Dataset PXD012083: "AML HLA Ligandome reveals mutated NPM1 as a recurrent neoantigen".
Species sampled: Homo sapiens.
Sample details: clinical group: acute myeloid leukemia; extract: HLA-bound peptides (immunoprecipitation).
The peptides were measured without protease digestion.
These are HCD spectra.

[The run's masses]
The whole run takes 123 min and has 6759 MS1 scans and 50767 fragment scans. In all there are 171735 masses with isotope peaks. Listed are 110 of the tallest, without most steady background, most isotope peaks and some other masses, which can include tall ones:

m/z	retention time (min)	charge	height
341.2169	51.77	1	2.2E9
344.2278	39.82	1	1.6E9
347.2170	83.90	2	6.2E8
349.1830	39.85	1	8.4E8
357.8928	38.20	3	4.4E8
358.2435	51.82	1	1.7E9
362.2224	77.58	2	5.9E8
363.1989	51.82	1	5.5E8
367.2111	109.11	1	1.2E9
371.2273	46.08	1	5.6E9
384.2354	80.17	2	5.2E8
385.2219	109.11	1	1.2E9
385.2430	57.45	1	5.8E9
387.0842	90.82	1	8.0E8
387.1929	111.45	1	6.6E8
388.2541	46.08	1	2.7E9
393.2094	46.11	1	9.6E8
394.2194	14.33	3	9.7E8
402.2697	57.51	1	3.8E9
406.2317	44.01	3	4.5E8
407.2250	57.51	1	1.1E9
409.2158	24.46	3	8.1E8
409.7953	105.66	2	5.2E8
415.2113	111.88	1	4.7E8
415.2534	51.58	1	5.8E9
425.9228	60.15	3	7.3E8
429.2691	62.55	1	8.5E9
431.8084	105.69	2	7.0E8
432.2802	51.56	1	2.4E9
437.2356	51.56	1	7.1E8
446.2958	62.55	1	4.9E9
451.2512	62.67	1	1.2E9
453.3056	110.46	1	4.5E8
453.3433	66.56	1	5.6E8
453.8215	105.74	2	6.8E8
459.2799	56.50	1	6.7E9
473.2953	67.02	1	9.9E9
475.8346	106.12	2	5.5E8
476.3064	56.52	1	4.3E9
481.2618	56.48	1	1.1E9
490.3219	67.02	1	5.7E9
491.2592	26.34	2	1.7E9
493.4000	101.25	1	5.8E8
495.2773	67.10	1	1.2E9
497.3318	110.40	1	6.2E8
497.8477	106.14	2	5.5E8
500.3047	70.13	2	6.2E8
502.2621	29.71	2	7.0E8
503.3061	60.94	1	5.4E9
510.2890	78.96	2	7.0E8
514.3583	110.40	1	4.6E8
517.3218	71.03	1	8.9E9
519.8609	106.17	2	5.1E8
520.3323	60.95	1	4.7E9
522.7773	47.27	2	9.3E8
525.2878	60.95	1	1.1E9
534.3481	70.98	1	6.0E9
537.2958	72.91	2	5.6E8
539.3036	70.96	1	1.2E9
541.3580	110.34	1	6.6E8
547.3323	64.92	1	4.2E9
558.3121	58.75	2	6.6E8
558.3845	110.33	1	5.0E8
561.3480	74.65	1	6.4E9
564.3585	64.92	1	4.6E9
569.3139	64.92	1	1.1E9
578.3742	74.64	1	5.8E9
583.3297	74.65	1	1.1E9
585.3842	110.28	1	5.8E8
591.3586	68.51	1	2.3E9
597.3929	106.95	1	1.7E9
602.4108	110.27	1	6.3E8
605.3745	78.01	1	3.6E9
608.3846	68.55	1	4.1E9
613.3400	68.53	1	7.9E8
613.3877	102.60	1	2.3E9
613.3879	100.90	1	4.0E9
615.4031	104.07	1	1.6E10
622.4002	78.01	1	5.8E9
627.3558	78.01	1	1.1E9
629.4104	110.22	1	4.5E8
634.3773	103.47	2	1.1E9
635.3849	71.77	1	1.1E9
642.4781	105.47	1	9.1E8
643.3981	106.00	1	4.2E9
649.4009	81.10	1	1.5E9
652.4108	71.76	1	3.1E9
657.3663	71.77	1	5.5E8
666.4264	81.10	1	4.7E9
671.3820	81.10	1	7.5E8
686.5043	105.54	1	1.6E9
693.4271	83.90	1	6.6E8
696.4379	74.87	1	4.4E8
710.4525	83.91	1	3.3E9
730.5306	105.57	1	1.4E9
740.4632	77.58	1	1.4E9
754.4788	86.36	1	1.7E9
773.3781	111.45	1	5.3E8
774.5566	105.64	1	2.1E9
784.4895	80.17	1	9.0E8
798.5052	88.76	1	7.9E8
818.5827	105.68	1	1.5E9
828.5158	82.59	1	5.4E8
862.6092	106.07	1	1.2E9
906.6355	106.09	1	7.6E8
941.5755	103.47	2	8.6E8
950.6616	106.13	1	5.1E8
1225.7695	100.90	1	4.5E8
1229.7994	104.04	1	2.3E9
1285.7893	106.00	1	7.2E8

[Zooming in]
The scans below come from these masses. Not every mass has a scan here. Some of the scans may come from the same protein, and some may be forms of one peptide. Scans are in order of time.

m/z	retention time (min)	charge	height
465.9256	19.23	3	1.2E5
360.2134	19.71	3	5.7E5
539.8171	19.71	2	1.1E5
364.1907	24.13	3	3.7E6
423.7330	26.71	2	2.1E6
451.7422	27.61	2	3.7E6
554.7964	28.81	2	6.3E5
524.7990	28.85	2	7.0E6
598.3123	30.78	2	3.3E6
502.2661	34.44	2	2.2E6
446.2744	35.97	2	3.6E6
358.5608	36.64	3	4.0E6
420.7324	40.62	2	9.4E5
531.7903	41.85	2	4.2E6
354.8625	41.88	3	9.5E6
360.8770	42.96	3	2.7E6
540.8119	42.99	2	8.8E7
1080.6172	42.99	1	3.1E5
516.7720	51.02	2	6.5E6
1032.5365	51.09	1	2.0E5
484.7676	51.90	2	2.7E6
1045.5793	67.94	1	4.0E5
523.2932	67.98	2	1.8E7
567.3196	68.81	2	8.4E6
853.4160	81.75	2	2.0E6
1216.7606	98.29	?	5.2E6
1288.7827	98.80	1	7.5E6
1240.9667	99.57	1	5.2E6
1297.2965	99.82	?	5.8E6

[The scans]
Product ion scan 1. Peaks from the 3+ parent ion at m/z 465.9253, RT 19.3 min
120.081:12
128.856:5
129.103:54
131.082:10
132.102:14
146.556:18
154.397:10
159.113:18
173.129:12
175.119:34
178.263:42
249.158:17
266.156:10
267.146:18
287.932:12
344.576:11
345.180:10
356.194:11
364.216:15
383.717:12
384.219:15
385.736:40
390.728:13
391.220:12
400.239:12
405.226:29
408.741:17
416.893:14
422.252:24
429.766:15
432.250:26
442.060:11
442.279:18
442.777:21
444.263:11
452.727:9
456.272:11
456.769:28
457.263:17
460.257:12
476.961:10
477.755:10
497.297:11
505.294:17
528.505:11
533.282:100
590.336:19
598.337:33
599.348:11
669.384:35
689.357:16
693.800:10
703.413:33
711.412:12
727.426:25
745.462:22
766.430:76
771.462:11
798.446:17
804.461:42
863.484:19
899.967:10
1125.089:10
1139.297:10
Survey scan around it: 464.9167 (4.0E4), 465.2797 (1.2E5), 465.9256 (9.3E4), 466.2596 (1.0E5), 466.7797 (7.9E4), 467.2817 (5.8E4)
Matched peaks:
120.08	imm(F)
175.12	y1
267.15	b4^2
383.72	y7^2
405.23	b3
432.25	y8^2
460.26	precursor-17^3
497.30	y4
533.28	b4
598.34	y5
669.38	y6
766.43	y7
863.48	y8
Ranked matches:
#1 RTFQPPATGHKR 99%
From: Gasdermin-D (GSDMD, P57764)

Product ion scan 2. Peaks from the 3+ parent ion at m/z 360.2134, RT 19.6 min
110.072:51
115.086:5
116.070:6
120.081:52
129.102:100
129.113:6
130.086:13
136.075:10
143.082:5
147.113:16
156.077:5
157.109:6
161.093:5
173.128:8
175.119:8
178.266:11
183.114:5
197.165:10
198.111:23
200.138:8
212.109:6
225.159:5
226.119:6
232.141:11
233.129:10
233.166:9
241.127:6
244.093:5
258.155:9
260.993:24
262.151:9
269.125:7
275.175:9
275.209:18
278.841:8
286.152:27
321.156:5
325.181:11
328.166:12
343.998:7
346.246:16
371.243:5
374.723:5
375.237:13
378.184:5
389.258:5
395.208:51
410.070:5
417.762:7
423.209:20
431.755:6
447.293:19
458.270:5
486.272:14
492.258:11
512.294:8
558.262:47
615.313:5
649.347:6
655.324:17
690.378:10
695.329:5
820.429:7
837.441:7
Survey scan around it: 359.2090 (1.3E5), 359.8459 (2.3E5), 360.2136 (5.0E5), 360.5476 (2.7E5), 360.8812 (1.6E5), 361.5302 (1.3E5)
Matched peaks:
120.08	imm(F)
129.10	y1-18
130.09	y1-17
147.11	y1
225.16	b2-17
275.21	y2
346.25	y3
371.24	b3-18
389.26	b3
447.29	y4
486.27	b4-17
615.31	b5-17
690.38	y6
820.43	y7-17
837.44	y7
Ranked matches:
#1 KLFNETAKK 99%
From: Small kinetochore-associated protein (KNSTRN, Q9Y448)

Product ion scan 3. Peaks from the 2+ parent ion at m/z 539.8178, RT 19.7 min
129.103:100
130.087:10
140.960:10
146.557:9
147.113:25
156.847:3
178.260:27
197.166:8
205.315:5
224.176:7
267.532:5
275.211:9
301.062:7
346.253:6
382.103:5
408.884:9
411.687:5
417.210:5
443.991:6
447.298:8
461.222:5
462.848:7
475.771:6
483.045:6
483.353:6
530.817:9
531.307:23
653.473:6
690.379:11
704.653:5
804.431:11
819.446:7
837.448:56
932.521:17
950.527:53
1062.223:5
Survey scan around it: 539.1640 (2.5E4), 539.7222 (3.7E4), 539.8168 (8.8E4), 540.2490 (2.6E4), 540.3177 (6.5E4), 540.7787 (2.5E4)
The same neutral mass as scan 2, in a different charge state and at about the same time. Recurring here: that scan's y1, y2, y4, y6 and y7.
Matched peaks:
129.10	y1-18
130.09	y1-17
147.11	y1
224.18	b2-18
275.21	y2
447.30	y4
475.77	y8^2
530.82	precursor-18^2
531.31	precursor-17^2
690.38	y6
804.43	b7
819.45	y7-18
837.45	y7
932.52	b8
950.53	y8
Ranked matches:
#1 KLFNETAKK 99%
From: Small kinetochore-associated protein (KNSTRN, Q9Y448)

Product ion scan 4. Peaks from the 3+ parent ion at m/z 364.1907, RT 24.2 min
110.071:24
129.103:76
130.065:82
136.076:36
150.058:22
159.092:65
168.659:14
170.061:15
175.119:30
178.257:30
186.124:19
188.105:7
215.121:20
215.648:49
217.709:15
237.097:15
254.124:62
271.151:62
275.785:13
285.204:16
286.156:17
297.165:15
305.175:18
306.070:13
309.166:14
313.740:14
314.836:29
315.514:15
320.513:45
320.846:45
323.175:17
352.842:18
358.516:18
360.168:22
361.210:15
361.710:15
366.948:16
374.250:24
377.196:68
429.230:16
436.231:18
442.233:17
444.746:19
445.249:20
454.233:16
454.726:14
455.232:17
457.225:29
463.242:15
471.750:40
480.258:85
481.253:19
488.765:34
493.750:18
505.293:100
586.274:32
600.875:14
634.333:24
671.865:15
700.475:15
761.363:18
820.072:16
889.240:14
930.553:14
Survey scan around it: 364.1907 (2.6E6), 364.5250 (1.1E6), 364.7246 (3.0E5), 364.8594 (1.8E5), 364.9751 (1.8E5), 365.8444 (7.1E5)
Matched peaks:
150.06	y1
159.09	imm(W)
254.12	b2-17
271.15	b2
358.52	precursor-17^3
360.17	y3-17
377.20	y3
457.23	b3
488.77	y7^2
505.29	y4
586.27	b4
634.33	y5
Ranked matches:
#1 NRWEKRAM 99%
From: DnaJ homolog subfamily C member 21 (DNAJC21, Q5F1R6)

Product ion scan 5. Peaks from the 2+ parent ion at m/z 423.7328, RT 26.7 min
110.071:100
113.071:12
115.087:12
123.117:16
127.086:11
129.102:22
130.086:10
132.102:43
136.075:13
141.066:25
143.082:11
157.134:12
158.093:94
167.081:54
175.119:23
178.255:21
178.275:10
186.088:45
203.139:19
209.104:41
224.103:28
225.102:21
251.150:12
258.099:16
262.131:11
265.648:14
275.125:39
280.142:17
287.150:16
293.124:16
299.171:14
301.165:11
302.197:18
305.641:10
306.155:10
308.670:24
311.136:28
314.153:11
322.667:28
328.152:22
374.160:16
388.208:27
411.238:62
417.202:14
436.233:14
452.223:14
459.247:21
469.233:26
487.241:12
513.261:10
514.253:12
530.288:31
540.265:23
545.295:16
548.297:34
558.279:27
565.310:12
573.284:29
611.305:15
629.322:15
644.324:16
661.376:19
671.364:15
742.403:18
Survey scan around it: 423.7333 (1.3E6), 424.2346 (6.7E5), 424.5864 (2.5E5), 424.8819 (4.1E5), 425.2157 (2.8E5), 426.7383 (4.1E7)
Matched peaks:
110.07	imm(H)
132.10	y1
158.09	a2
186.09	b2
203.14	y2
280.14	internal HAA
287.15	b5^2
299.17	b3
314.15	b6-17^2
322.67	b6^2
388.21	internal LHH
411.24	y4
417.20	internal HHAA
436.23	b4
459.25	internal ALHH
545.30	a5
548.30	y5
573.28	b5
644.32	b6
661.38	y6
Ranked matches:
#1 NALHHAAL 99%
From: E3 ubiquitin-protein ligase MIB1 (MIB1, Q86YT6)

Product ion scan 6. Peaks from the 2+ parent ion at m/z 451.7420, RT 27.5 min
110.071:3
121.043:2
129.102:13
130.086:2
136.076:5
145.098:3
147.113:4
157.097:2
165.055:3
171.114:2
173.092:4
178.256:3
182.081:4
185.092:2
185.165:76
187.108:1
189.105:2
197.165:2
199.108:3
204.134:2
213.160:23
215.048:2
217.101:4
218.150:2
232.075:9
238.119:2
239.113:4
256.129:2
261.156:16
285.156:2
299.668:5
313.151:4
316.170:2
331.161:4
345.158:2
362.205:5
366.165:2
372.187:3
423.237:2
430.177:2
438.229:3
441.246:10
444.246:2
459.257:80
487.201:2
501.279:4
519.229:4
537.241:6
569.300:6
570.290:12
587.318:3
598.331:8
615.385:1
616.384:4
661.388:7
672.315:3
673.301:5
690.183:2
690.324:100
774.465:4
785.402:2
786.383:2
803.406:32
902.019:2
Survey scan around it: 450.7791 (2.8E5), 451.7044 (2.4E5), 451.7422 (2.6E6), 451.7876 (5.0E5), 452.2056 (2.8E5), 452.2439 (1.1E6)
Matched peaks:
129.10	y1-18
130.09	y1-17
147.11	y1
171.11	internal PT-28
173.09	y4-17^2
185.17	a2
187.11	y2-17
189.11	internal LC-28
199.11	internal PT
204.13	y2
213.16	b2
217.10	internal LC
232.08	internal CQ
238.12	internal PTG-18
256.13	internal PTG
261.16	y3
285.16	y6-18^2
313.15	internal PTGG
316.17	b3
345.16	internal LCQ
362.21	y4
430.18	internal CQPT
441.25	y5-18
459.26	y5
569.30	y6-18
570.29	y6-17
587.32	y6
672.32	y7-18
673.30	y7-17
690.32	y7
785.40	y8-18
786.38	y8-17
803.41	y8
Ranked matches:
#1 VLCQPTGGK 99%
From: Small ribosomal subunit protein eS27 (RPS27, P42677) (or a close relative)

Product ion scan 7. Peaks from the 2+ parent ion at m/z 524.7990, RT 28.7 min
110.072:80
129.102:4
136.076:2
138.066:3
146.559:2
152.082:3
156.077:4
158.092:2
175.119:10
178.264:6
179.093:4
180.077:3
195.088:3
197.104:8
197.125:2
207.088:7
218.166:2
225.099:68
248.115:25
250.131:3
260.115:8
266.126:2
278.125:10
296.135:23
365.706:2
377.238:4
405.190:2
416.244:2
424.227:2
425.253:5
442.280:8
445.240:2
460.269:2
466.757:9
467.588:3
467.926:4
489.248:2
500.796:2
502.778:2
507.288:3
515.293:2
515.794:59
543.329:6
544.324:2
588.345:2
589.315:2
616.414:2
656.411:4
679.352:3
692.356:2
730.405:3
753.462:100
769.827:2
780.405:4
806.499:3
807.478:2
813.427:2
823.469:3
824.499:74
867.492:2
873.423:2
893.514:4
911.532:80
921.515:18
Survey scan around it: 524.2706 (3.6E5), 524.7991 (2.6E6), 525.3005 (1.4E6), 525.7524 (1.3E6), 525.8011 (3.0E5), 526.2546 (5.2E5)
Matched peaks:
110.07	imm(H)
158.09	y1-17
175.12	y1
197.10	a2
207.09	b2-18
225.10	b2
278.13	b3-18
296.14	b3
377.24	y7^2
425.25	y4-17
442.28	y4
515.79	precursor-18^2
543.33	y5
589.32	b6-18
656.41	y6
753.46	y7
807.48	y8-17
824.50	y8
893.51	y9-18
911.53	y9
Ranked matches:
#1 HSAPLTPVAR 99%
From: KAT8 regulatory NSL complex subunit 1 (KANSL1, Q7Z3B3)

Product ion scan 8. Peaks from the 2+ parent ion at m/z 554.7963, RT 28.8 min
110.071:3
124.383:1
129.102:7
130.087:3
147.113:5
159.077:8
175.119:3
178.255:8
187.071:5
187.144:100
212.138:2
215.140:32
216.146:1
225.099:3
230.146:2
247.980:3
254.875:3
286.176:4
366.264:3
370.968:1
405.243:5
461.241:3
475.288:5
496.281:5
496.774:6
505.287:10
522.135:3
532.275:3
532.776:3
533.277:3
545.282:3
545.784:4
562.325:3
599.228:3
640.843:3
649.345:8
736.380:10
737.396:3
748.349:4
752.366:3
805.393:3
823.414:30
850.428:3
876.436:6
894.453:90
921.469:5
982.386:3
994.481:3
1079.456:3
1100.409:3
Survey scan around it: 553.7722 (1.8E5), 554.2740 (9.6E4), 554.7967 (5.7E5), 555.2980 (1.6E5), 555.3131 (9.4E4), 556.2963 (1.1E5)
Matched peaks:
129.10	y1-18
130.09	y1-17
147.11	y1
159.08	internal AS
187.14	a2
215.14	b2
286.18	b3
475.29	y4
545.78	precursor-18^2
562.33	y5
649.35	y6
736.38	y7
805.39	y8-18
823.41	y8
876.44	y9-18
894.45	y9
Ranked matches:
#1 TIASSSSSQLK 99%
From: Oxidative stress-responsive serine-rich protein 1 (OSER1, Q9NX31)

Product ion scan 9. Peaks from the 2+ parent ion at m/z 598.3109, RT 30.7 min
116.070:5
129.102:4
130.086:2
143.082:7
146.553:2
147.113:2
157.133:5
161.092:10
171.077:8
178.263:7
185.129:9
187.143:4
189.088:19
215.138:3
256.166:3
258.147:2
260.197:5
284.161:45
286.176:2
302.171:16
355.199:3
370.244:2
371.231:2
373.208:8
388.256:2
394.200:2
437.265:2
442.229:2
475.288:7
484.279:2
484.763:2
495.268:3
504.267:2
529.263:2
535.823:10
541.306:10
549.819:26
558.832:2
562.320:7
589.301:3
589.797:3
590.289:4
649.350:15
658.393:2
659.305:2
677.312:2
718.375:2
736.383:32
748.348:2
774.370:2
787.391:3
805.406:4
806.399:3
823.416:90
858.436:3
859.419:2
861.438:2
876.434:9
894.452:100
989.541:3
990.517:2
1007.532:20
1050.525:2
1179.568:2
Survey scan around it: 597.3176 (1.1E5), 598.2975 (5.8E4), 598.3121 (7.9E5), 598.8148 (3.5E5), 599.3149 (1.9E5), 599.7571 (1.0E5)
Compared with scan 8, this peptide measures about 87.03 Da heavier. Shared peaks include that scan's y1, y4, y5, y6, y7, y8 and y9. Moved by the same mass: that scan's b2 to 302.17 (b3 here), b3 to 373.21 (b4 here).
Matched peaks:
129.10	y1-18
130.09	y1-17
147.11	y1
157.13	internal IA-28
161.09	a2
171.08	b2-18
185.13	internal IA
187.14	internal TI-28
189.09	b2
215.14	internal TI
260.20	y2
284.16	b3-18
286.18	internal TIA
302.17	b3
355.20	b4-18
370.24	y3-18
371.23	y3-17
373.21	b4
388.26	y3
442.23	b5-18
475.29	y4
495.27	y10-18^2
504.27	y10^2
529.26	b6-18
562.32	y5
589.30	precursor-18^2
589.80	precursor-17^2
649.35	y6
718.38	y7-18
736.38	y7
805.41	y8-18
823.42	y8
876.43	y9-18
894.45	y9
990.52	y10-17
1007.53	y10
Ranked matches:
#1 STIASSSSSQLK 99%
From: Oxidative stress-responsive serine-rich protein 1 (OSER1, Q9NX31)

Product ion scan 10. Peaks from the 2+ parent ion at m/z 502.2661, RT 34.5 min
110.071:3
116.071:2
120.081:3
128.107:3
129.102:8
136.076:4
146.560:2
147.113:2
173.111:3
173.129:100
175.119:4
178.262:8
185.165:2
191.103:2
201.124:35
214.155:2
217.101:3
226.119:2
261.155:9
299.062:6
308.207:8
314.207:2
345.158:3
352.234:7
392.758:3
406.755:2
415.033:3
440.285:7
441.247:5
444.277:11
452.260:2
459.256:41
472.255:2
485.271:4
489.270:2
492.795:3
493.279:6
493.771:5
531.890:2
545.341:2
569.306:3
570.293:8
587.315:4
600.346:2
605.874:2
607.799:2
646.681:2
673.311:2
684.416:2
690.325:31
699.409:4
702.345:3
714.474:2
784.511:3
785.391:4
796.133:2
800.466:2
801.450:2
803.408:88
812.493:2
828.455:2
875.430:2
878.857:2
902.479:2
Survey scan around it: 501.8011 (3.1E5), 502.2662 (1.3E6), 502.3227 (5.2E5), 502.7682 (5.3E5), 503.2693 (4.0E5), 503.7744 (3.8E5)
Relative to scan 6, this peptide measures about 101.05 Da heavier. Recurring here: scan 6's y1, y3, y5, y6, y7 and y8. Shifted by that mass: scan 6's b2 to 314.21 (b3 here).
Matched peaks:
129.10	y1-18
147.11	y1
173.13	a2
201.12	b2
217.10	internal LC
226.12	internal QP
261.16	y3
314.21	b3
345.16	internal LCQ
441.25	y5-18
459.26	y5
569.31	y6-18
570.29	y6-17
587.32	y6
690.33	y7
785.39	y8-18
803.41	y8
902.48	y9
Ranked matches:
#1 TVLCQPTGGK 99%
From: Small ribosomal subunit protein eS27 (RPS27, P42677) (or a close relative)

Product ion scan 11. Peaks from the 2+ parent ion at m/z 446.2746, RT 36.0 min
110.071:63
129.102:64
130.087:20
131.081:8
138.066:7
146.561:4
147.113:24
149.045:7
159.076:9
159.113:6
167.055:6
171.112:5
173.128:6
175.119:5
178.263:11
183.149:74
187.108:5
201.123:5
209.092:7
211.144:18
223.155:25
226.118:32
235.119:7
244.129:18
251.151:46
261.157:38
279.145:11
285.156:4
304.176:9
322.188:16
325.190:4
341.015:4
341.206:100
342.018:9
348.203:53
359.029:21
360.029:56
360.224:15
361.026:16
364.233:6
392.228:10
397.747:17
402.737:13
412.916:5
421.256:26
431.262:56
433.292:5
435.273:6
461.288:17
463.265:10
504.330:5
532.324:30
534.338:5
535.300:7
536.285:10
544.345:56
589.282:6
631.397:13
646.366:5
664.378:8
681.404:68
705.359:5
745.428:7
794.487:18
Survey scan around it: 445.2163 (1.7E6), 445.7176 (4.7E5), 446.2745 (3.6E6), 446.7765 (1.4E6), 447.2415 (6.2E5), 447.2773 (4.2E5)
Matched peaks:
110.07	imm(H)
129.10	y1-18
130.09	y1-17
147.11	y1
171.11	internal AV
183.15	a2
211.14	b2
223.16	internal LH-28
244.13	y2-17
251.15	internal LH
261.16	y2
285.16	internal AVN
322.19	internal HIA
341.21	y6^2
348.20	b3
360.22	y3
364.23	internal LHI
397.75	y7^2
421.26	internal HIAV
431.26	y4
433.29	a4
435.27	internal LHIA
461.29	b4
504.33	a5
532.32	b5
544.35	y5
631.40	b6
664.38	y6-17
681.40	y6
794.49	y7
Ranked matches:
#1 PLHIAVNK 99%
From: E3 ubiquitin-protein ligase MIB1 (MIB1, Q86YT6)

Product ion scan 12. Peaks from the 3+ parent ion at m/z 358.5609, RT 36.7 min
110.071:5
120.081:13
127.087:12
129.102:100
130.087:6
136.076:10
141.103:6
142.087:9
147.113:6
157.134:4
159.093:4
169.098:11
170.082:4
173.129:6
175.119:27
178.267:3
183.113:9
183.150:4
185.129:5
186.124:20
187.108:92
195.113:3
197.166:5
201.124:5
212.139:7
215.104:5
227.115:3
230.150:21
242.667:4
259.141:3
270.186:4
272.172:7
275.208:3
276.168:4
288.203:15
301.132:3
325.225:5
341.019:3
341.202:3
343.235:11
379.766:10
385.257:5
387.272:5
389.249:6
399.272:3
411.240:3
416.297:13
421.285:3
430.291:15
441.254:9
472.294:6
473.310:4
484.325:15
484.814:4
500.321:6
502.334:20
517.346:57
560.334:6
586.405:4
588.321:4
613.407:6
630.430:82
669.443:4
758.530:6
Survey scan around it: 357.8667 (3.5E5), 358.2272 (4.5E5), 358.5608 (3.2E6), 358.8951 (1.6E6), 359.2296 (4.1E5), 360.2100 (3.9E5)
Matched peaks:
173.13	internal VT-28
175.12	y1
183.11	internal VT-18
187.11	a2
201.12	internal VT
212.14	internal TK-18
215.10	b2
230.15	internal TK
288.20	y2
325.23	internal TKI-18
343.24	internal TKI
379.77	y6^2
399.27	y3-17
416.30	y3
421.29	y7-18^2
430.29	y7^2
500.32	y4-17
517.35	y4
613.41	y5-17
630.43	y5
758.53	y6
Ranked matches:
#1 DVTKITKLR 99%
From: Small kinetochore-associated protein (KNSTRN, Q9Y448)

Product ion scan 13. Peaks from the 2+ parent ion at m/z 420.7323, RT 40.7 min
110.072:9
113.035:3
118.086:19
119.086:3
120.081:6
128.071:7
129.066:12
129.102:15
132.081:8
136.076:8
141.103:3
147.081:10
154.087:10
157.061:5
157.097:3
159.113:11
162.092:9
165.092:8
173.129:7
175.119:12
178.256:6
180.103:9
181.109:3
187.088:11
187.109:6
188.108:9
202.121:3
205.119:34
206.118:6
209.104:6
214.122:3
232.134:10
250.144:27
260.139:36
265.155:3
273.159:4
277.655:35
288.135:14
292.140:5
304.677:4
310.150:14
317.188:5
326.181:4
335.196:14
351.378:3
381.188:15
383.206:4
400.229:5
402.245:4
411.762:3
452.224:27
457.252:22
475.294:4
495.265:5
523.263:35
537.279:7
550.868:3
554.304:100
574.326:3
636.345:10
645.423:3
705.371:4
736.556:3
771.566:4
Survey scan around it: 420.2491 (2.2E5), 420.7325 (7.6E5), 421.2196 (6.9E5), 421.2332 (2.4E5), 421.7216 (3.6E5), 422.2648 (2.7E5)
Matched peaks:
110.07	imm(H)
118.09	y1
187.11	y2-18
205.12	y2
292.14	b3-18
310.15	b3
381.19	b4
452.22	b5
495.27	a6
523.26	b6
636.35	b7
705.37	b8-18
Ranked matches:
#1 ATHAAALSV 99%
From: Splicing factor, proline- and glutamine-rich (SFPQ, P23246)

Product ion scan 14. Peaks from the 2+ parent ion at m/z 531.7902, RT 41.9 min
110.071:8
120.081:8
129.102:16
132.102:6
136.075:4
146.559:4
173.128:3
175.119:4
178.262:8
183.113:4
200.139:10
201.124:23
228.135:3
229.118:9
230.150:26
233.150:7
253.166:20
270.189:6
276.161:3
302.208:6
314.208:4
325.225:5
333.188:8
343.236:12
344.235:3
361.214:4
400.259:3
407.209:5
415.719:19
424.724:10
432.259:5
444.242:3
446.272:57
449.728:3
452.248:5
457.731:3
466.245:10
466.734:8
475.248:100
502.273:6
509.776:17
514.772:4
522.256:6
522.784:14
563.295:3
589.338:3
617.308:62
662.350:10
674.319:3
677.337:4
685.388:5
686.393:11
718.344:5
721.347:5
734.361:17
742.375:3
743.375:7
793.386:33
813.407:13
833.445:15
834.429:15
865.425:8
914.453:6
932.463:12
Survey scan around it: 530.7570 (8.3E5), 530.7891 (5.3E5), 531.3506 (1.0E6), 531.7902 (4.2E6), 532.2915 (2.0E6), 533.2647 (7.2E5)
Matched peaks:
132.10	y1
233.15	y2
253.17	b2-17
270.19	b2
407.21	b7-17^2
415.72	b7^2
446.27	y4
457.73	b8-17^2
466.25	b8^2
466.73	y8-17^2
475.25	y8^2
522.78	precursor-18^2
617.31	b5
662.35	y6
793.39	y7
813.41	b7-17
914.45	b8-17
932.46	y8-17
Ranked matches:
#1 IRMTDGRTL 99%
From: N-alpha-acetyltransferase 38, NatC auxiliary subunit (NAA38, Q9BRA0)

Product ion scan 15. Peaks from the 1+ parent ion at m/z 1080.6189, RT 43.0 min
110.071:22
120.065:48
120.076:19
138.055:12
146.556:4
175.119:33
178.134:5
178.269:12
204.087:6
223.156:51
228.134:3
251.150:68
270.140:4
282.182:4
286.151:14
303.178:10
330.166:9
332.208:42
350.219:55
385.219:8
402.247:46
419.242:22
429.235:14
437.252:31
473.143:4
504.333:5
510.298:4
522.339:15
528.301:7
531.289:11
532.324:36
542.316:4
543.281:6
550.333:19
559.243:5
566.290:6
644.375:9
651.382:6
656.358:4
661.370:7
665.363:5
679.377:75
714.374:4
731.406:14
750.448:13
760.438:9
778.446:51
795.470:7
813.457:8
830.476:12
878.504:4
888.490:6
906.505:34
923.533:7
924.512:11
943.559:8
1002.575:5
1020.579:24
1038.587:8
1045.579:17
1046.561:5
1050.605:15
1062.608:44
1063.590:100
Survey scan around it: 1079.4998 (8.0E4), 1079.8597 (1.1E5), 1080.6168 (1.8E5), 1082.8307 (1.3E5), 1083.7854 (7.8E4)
Matched peaks:
110.07	imm(H)
175.12	y1
223.16	a2
228.13	internal VQ
251.15	b2
303.18	y2
330.17	internal SIE
350.22	b3
402.25	y3
419.24	b4-18
429.24	internal VSIE
437.25	b4
522.34	a5
531.29	y4
532.32	b5-18
550.33	b5
644.38	y5
651.38	a6
661.37	b6-18
679.38	b6
714.37	y6-17
731.41	y6
750.45	a7
760.44	b7-18
778.45	b7
830.48	y7
878.50	a8
888.49	b8-18
906.51	b8
943.56	y8
1062.61	precursor-18
1063.59	precursor-17
Ranked matches:
#1 HIVSIEVQR 99%
From: N-alpha-acetyltransferase 38, NatC auxiliary subunit (NAA38, Q9BRA0)

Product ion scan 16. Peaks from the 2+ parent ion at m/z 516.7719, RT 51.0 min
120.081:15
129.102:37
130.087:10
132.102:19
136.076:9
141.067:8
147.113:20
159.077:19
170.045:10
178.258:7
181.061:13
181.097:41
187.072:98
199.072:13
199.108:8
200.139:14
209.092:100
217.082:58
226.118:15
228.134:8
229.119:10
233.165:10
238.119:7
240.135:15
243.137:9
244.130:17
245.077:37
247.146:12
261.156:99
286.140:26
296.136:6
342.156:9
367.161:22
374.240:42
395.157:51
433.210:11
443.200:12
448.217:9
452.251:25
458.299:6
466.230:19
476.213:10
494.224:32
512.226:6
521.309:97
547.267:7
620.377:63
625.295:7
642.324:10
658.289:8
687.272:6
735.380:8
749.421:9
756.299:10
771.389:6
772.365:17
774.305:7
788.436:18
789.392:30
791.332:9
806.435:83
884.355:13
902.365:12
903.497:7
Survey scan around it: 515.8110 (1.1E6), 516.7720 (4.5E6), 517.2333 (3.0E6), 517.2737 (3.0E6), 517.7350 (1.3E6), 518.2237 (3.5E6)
Matched peaks:
120.08	imm(F)
129.10	y1-18
130.09	y1-17
147.11	y1
159.08	internal GE-28
187.07	internal GE
199.11	a2
200.14	internal IN-28
209.09	b2-18
228.13	internal IN
229.12	internal EV
244.13	y2-17
247.15	internal VF
261.16	y2
286.14	internal GEV
374.24	y3
395.16	b4-18
433.21	internal GEVF
452.25	y8^2
494.22	b5-18
521.31	y4
620.38	y5
749.42	y6
788.44	y7-18
806.44	y7
903.50	y8
Ranked matches:
#1 EPGEVFINK 99%
From: Splicing factor, proline- and glutamine-rich (SFPQ, P23246)

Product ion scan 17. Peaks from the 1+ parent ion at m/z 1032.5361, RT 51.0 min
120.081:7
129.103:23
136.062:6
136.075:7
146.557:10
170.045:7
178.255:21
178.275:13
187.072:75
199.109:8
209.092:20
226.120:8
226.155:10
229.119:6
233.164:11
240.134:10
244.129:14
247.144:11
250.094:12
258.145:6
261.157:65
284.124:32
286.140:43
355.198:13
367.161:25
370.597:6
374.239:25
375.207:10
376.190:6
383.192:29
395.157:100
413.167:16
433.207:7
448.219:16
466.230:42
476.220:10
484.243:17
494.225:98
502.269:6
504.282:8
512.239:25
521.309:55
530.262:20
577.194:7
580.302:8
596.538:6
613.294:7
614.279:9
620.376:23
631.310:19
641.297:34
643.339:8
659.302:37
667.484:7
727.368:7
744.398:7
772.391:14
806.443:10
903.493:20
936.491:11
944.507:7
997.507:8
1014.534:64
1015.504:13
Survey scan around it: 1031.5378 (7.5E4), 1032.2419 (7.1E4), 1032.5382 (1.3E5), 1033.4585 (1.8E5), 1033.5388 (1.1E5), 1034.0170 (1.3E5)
The same neutral mass as scan 16, in a different charge state and at about the same time. Shared peaks include scan 16's y2, y3, y4, y5, y7 and y8.
Matched peaks:
120.08	imm(F)
129.10	y1-18
187.07	internal GE
199.11	a2
229.12	internal EV
247.14	internal VF
261.16	y2
284.12	b3
286.14	internal GEV
374.24	y3
376.19	internal EVF
383.19	internal PGEV
395.16	b4-18
413.17	b4
433.21	internal GEVF
484.24	a5
494.23	b5-18
504.28	y4-17
512.24	b5
521.31	y4
530.26	internal PGEVF
620.38	y5
631.31	a6
641.30	b6-18
659.30	b6
744.40	a7
772.39	b7
806.44	y7
903.49	y8
1014.53	precursor-18
1015.50	precursor-17
Ranked matches:
#1 EPGEVFINK 99%
From: Splicing factor, proline- and glutamine-rich (SFPQ, P23246)

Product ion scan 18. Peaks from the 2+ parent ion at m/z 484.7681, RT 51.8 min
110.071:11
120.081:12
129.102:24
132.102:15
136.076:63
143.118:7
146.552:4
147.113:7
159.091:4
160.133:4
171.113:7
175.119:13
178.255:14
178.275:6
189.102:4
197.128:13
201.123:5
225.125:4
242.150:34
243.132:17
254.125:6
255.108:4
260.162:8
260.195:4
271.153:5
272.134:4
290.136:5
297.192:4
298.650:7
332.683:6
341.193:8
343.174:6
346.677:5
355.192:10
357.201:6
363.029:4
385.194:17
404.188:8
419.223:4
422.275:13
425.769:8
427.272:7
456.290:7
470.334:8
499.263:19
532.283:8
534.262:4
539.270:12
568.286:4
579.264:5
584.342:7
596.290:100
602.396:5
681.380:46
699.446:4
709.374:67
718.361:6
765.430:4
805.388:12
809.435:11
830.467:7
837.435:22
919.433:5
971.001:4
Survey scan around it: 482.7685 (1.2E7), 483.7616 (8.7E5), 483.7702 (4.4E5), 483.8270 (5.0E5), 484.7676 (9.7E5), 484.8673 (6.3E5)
Matched peaks:
132.10	y1
143.12	internal GL-28
171.11	internal GL
242.15	y2-18
243.13	y2-17
254.13	b2-17
260.16	y2
271.15	b2
290.14	b6-17^2
298.65	b6^2
346.68	b7-17^2
355.19	b7^2
357.20	a3
385.19	b3
419.22	b8^2
539.27	b5
579.26	b6-17
584.34	y6
596.29	b6
681.38	a7
709.37	b7
809.44	a8
837.44	b8
Ranked matches:
#1 NRNPGGLQI 95%
From: E3 ubiquitin-protein ligase MIB1 (MIB1, Q86YT6)

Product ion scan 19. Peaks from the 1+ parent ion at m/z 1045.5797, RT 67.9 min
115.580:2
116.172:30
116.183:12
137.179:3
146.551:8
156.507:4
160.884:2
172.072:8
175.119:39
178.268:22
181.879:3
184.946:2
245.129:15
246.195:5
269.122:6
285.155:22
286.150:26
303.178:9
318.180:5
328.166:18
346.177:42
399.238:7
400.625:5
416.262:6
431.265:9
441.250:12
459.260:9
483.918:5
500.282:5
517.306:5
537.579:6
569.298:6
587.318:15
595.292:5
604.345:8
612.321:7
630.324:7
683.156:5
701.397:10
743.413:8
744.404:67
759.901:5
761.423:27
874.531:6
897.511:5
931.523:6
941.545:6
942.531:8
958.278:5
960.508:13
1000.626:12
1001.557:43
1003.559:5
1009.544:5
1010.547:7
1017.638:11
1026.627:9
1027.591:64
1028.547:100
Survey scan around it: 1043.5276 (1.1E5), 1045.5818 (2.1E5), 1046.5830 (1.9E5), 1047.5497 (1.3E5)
Matched peaks:
172.07	b2
175.12	y1
285.16	b3
303.18	y2
328.17	internal PFT-18
346.18	internal PFT
416.26	y3
459.26	internal IPFT
500.28	y4-17
517.31	y4
587.32	internal PFTIQ
612.32	b6-18
630.32	b6
743.41	b7
744.40	y6-17
761.42	y6
874.53	y7
931.52	y8
1028.55	precursor-17
Ranked matches:
#1 NGIPFTIQR 99%
From: Serine/threonine-protein phosphatase 4 regulatory subunit 2 (PPP4R2, Q9NY27)

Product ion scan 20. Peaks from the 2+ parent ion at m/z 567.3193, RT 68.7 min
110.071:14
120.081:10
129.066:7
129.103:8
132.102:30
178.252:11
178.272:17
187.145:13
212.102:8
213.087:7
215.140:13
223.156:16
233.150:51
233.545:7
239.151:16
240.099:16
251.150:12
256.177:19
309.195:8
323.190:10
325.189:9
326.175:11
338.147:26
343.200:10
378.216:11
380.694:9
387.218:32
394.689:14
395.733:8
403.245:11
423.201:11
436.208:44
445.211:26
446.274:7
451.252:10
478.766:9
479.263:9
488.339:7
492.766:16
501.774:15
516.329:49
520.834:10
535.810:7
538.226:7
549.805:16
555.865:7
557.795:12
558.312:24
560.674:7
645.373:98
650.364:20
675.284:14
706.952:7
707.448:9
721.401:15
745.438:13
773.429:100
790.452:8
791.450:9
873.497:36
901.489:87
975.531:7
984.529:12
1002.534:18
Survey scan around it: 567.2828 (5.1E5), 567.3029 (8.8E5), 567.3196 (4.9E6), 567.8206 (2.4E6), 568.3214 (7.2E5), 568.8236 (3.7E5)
Matched peaks:
120.08	imm(F)
132.10	y1
215.14	y2-18
233.15	y2
239.15	b2-17
256.18	b2
323.19	b5^2
343.20	y3-18
378.22	b6-18^2
387.22	b6^2
403.25	b3
451.25	b7^2
492.77	b8-18^2
501.77	b8^2
516.33	b4
558.31	precursor-18^2
645.37	b5
745.44	a6
773.43	b6
873.50	a7
901.49	b7
984.53	b8-18
1002.53	b8
Ranked matches:
#1 VRFLEQQTL 99%
From: Small kinetochore-associated protein (KNSTRN, Q9Y448)

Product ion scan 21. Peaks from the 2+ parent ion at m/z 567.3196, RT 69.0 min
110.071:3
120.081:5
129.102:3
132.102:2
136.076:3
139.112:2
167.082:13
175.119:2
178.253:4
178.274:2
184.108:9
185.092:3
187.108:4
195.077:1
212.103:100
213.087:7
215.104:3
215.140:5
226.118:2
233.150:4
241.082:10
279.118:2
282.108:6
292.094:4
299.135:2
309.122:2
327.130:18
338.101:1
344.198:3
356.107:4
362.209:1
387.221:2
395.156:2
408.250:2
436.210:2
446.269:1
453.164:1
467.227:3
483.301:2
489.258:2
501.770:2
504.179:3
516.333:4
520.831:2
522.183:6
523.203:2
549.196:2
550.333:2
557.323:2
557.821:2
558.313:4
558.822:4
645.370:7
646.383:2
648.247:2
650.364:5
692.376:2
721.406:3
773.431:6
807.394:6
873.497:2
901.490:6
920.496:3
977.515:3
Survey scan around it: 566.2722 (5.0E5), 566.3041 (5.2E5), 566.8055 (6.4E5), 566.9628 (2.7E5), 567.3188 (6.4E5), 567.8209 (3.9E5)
The same precursor as scan 20 and at about the same time. Recurring here: scan 20's b4, b5, b6, b6^2, b7, b8^2, y1 and y2.
Matched peaks:
120.08	imm(F)
132.10	y1
215.14	y2-18
233.15	y2
387.22	b6^2
489.26	y4
501.77	b8^2
516.33	b4
558.31	precursor-18^2
645.37	b5
773.43	b6
873.50	a7
901.49	b7
Ranked matches:
#1 VRFLEQQTL 90%
From: Small kinetochore-associated protein (KNSTRN, Q9Y448)

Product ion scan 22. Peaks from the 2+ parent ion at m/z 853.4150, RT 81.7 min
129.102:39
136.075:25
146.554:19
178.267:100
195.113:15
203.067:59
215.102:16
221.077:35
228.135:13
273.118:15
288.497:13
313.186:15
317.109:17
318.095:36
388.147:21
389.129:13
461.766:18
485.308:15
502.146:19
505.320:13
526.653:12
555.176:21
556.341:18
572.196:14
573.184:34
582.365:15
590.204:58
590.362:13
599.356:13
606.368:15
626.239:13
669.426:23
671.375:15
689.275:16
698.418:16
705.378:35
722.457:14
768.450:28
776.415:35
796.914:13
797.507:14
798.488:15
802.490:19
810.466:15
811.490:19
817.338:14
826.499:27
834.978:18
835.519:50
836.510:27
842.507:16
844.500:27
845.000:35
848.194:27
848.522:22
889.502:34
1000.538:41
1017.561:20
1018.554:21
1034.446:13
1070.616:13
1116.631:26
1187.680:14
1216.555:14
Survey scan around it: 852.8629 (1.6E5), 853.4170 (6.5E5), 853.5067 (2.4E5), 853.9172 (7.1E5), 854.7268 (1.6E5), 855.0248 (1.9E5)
Matched peaks:
203.07	b2
221.08	y2
273.12	internal SNA
313.19	internal QLA
317.11	internal DSN
318.10	b3
388.15	internal DSNA
502.15	b5-17
572.20	b6-18
573.18	b6-17
590.20	b6
689.28	b7
705.38	y7
776.42	y8
817.34	b8
889.50	y9
1000.54	y10-17
1017.56	y10
1116.63	y11
1187.68	y12
Ranked matches:
#1 SDDSNAVQLAKSLGVDS 99%
From: Phospholipase A-2-activating protein (PLAA, Q9Y263)

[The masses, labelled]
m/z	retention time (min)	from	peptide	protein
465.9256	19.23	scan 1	RTFQPPATGHKR	GSDMD
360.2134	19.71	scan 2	KLFNETAKK	KNSTRN
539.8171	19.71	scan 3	KLFNETAKK	KNSTRN
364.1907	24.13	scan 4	NRWEKRAM	DNAJC21
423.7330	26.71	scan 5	NALHHAAL	MIB1
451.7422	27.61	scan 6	VLCQPTGGK	RPS27 (or a close relative)
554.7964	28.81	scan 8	TIASSSSSQLK	OSER1
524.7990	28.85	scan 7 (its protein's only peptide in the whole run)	HSAPLTPVAR	KANSL1 (rests on one peptide)
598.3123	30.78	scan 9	STIASSSSSQLK	OSER1
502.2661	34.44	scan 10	TVLCQPTGGK	RPS27 (or a close relative)
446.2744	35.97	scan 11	PLHIAVNK	MIB1
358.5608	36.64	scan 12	DVTKITKLR	KNSTRN
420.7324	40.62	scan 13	ATHAAALSV	SFPQ
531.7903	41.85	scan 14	IRMTDGRTL	NAA38
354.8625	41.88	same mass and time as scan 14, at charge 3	IRMTDGRTL	NAA38
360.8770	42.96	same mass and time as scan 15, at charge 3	HIVSIEVQR	NAA38
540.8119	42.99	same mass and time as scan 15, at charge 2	HIVSIEVQR	NAA38
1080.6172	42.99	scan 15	HIVSIEVQR	NAA38
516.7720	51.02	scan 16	EPGEVFINK	SFPQ
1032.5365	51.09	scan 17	EPGEVFINK	SFPQ
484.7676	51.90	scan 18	NRNPGGLQI	MIB1
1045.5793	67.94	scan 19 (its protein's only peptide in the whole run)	NGIPFTIQR	PPP4R2 (rests on one peptide)
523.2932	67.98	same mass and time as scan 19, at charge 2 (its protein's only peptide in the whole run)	NGIPFTIQR	PPP4R2 (rests on one peptide)
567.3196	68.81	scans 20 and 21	VRFLEQQTL	KNSTRN
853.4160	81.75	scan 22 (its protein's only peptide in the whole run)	SDDSNAVQLAKSLGVDS	PLAA (rests on one peptide)
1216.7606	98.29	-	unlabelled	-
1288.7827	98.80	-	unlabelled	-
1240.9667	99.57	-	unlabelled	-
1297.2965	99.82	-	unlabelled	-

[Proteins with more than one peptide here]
- Scans 2, 3, 12, 20 and 21: 3 peptides of Small kinetochore-associated protein (KNSTRN, Q9Y448). These scans cover residues 134-142, 260-268 and 287-295 of its 316 residues.
- Scans 5, 11 and 18: 3 peptides of E3 ubiquitin-protein ligase MIB1 (MIB1, Q86YT6). These scans cover residues 240-248, 533-540 and 598-605 of its 1006 residues.
- Scans 6 and 10: 2 peptides of Small ribosomal subunit protein eS27 (RPS27, P42677). These scans cover residues 61-70 of its 84 residues. Each could also come from a close relative.
- Scans 8 and 9: 2 peptides of Oxidative stress-responsive serine-rich protein 1 (OSER1, Q9NX31). These scans cover residues 96-107 of its 292 residues.
- Scans 13, 16 and 17: 2 peptides of Splicing factor, proline- and glutamine-rich (SFPQ, P23246). These scans cover residues 322-330 and 367-375 of its 707 residues.
- Scans 14 and 15: 2 peptides of N-alpha-acetyltransferase 38, NatC auxiliary subunit (NAA38, Q9BRA0). These scans cover residues 55-63 and 108-116 of its 125 residues.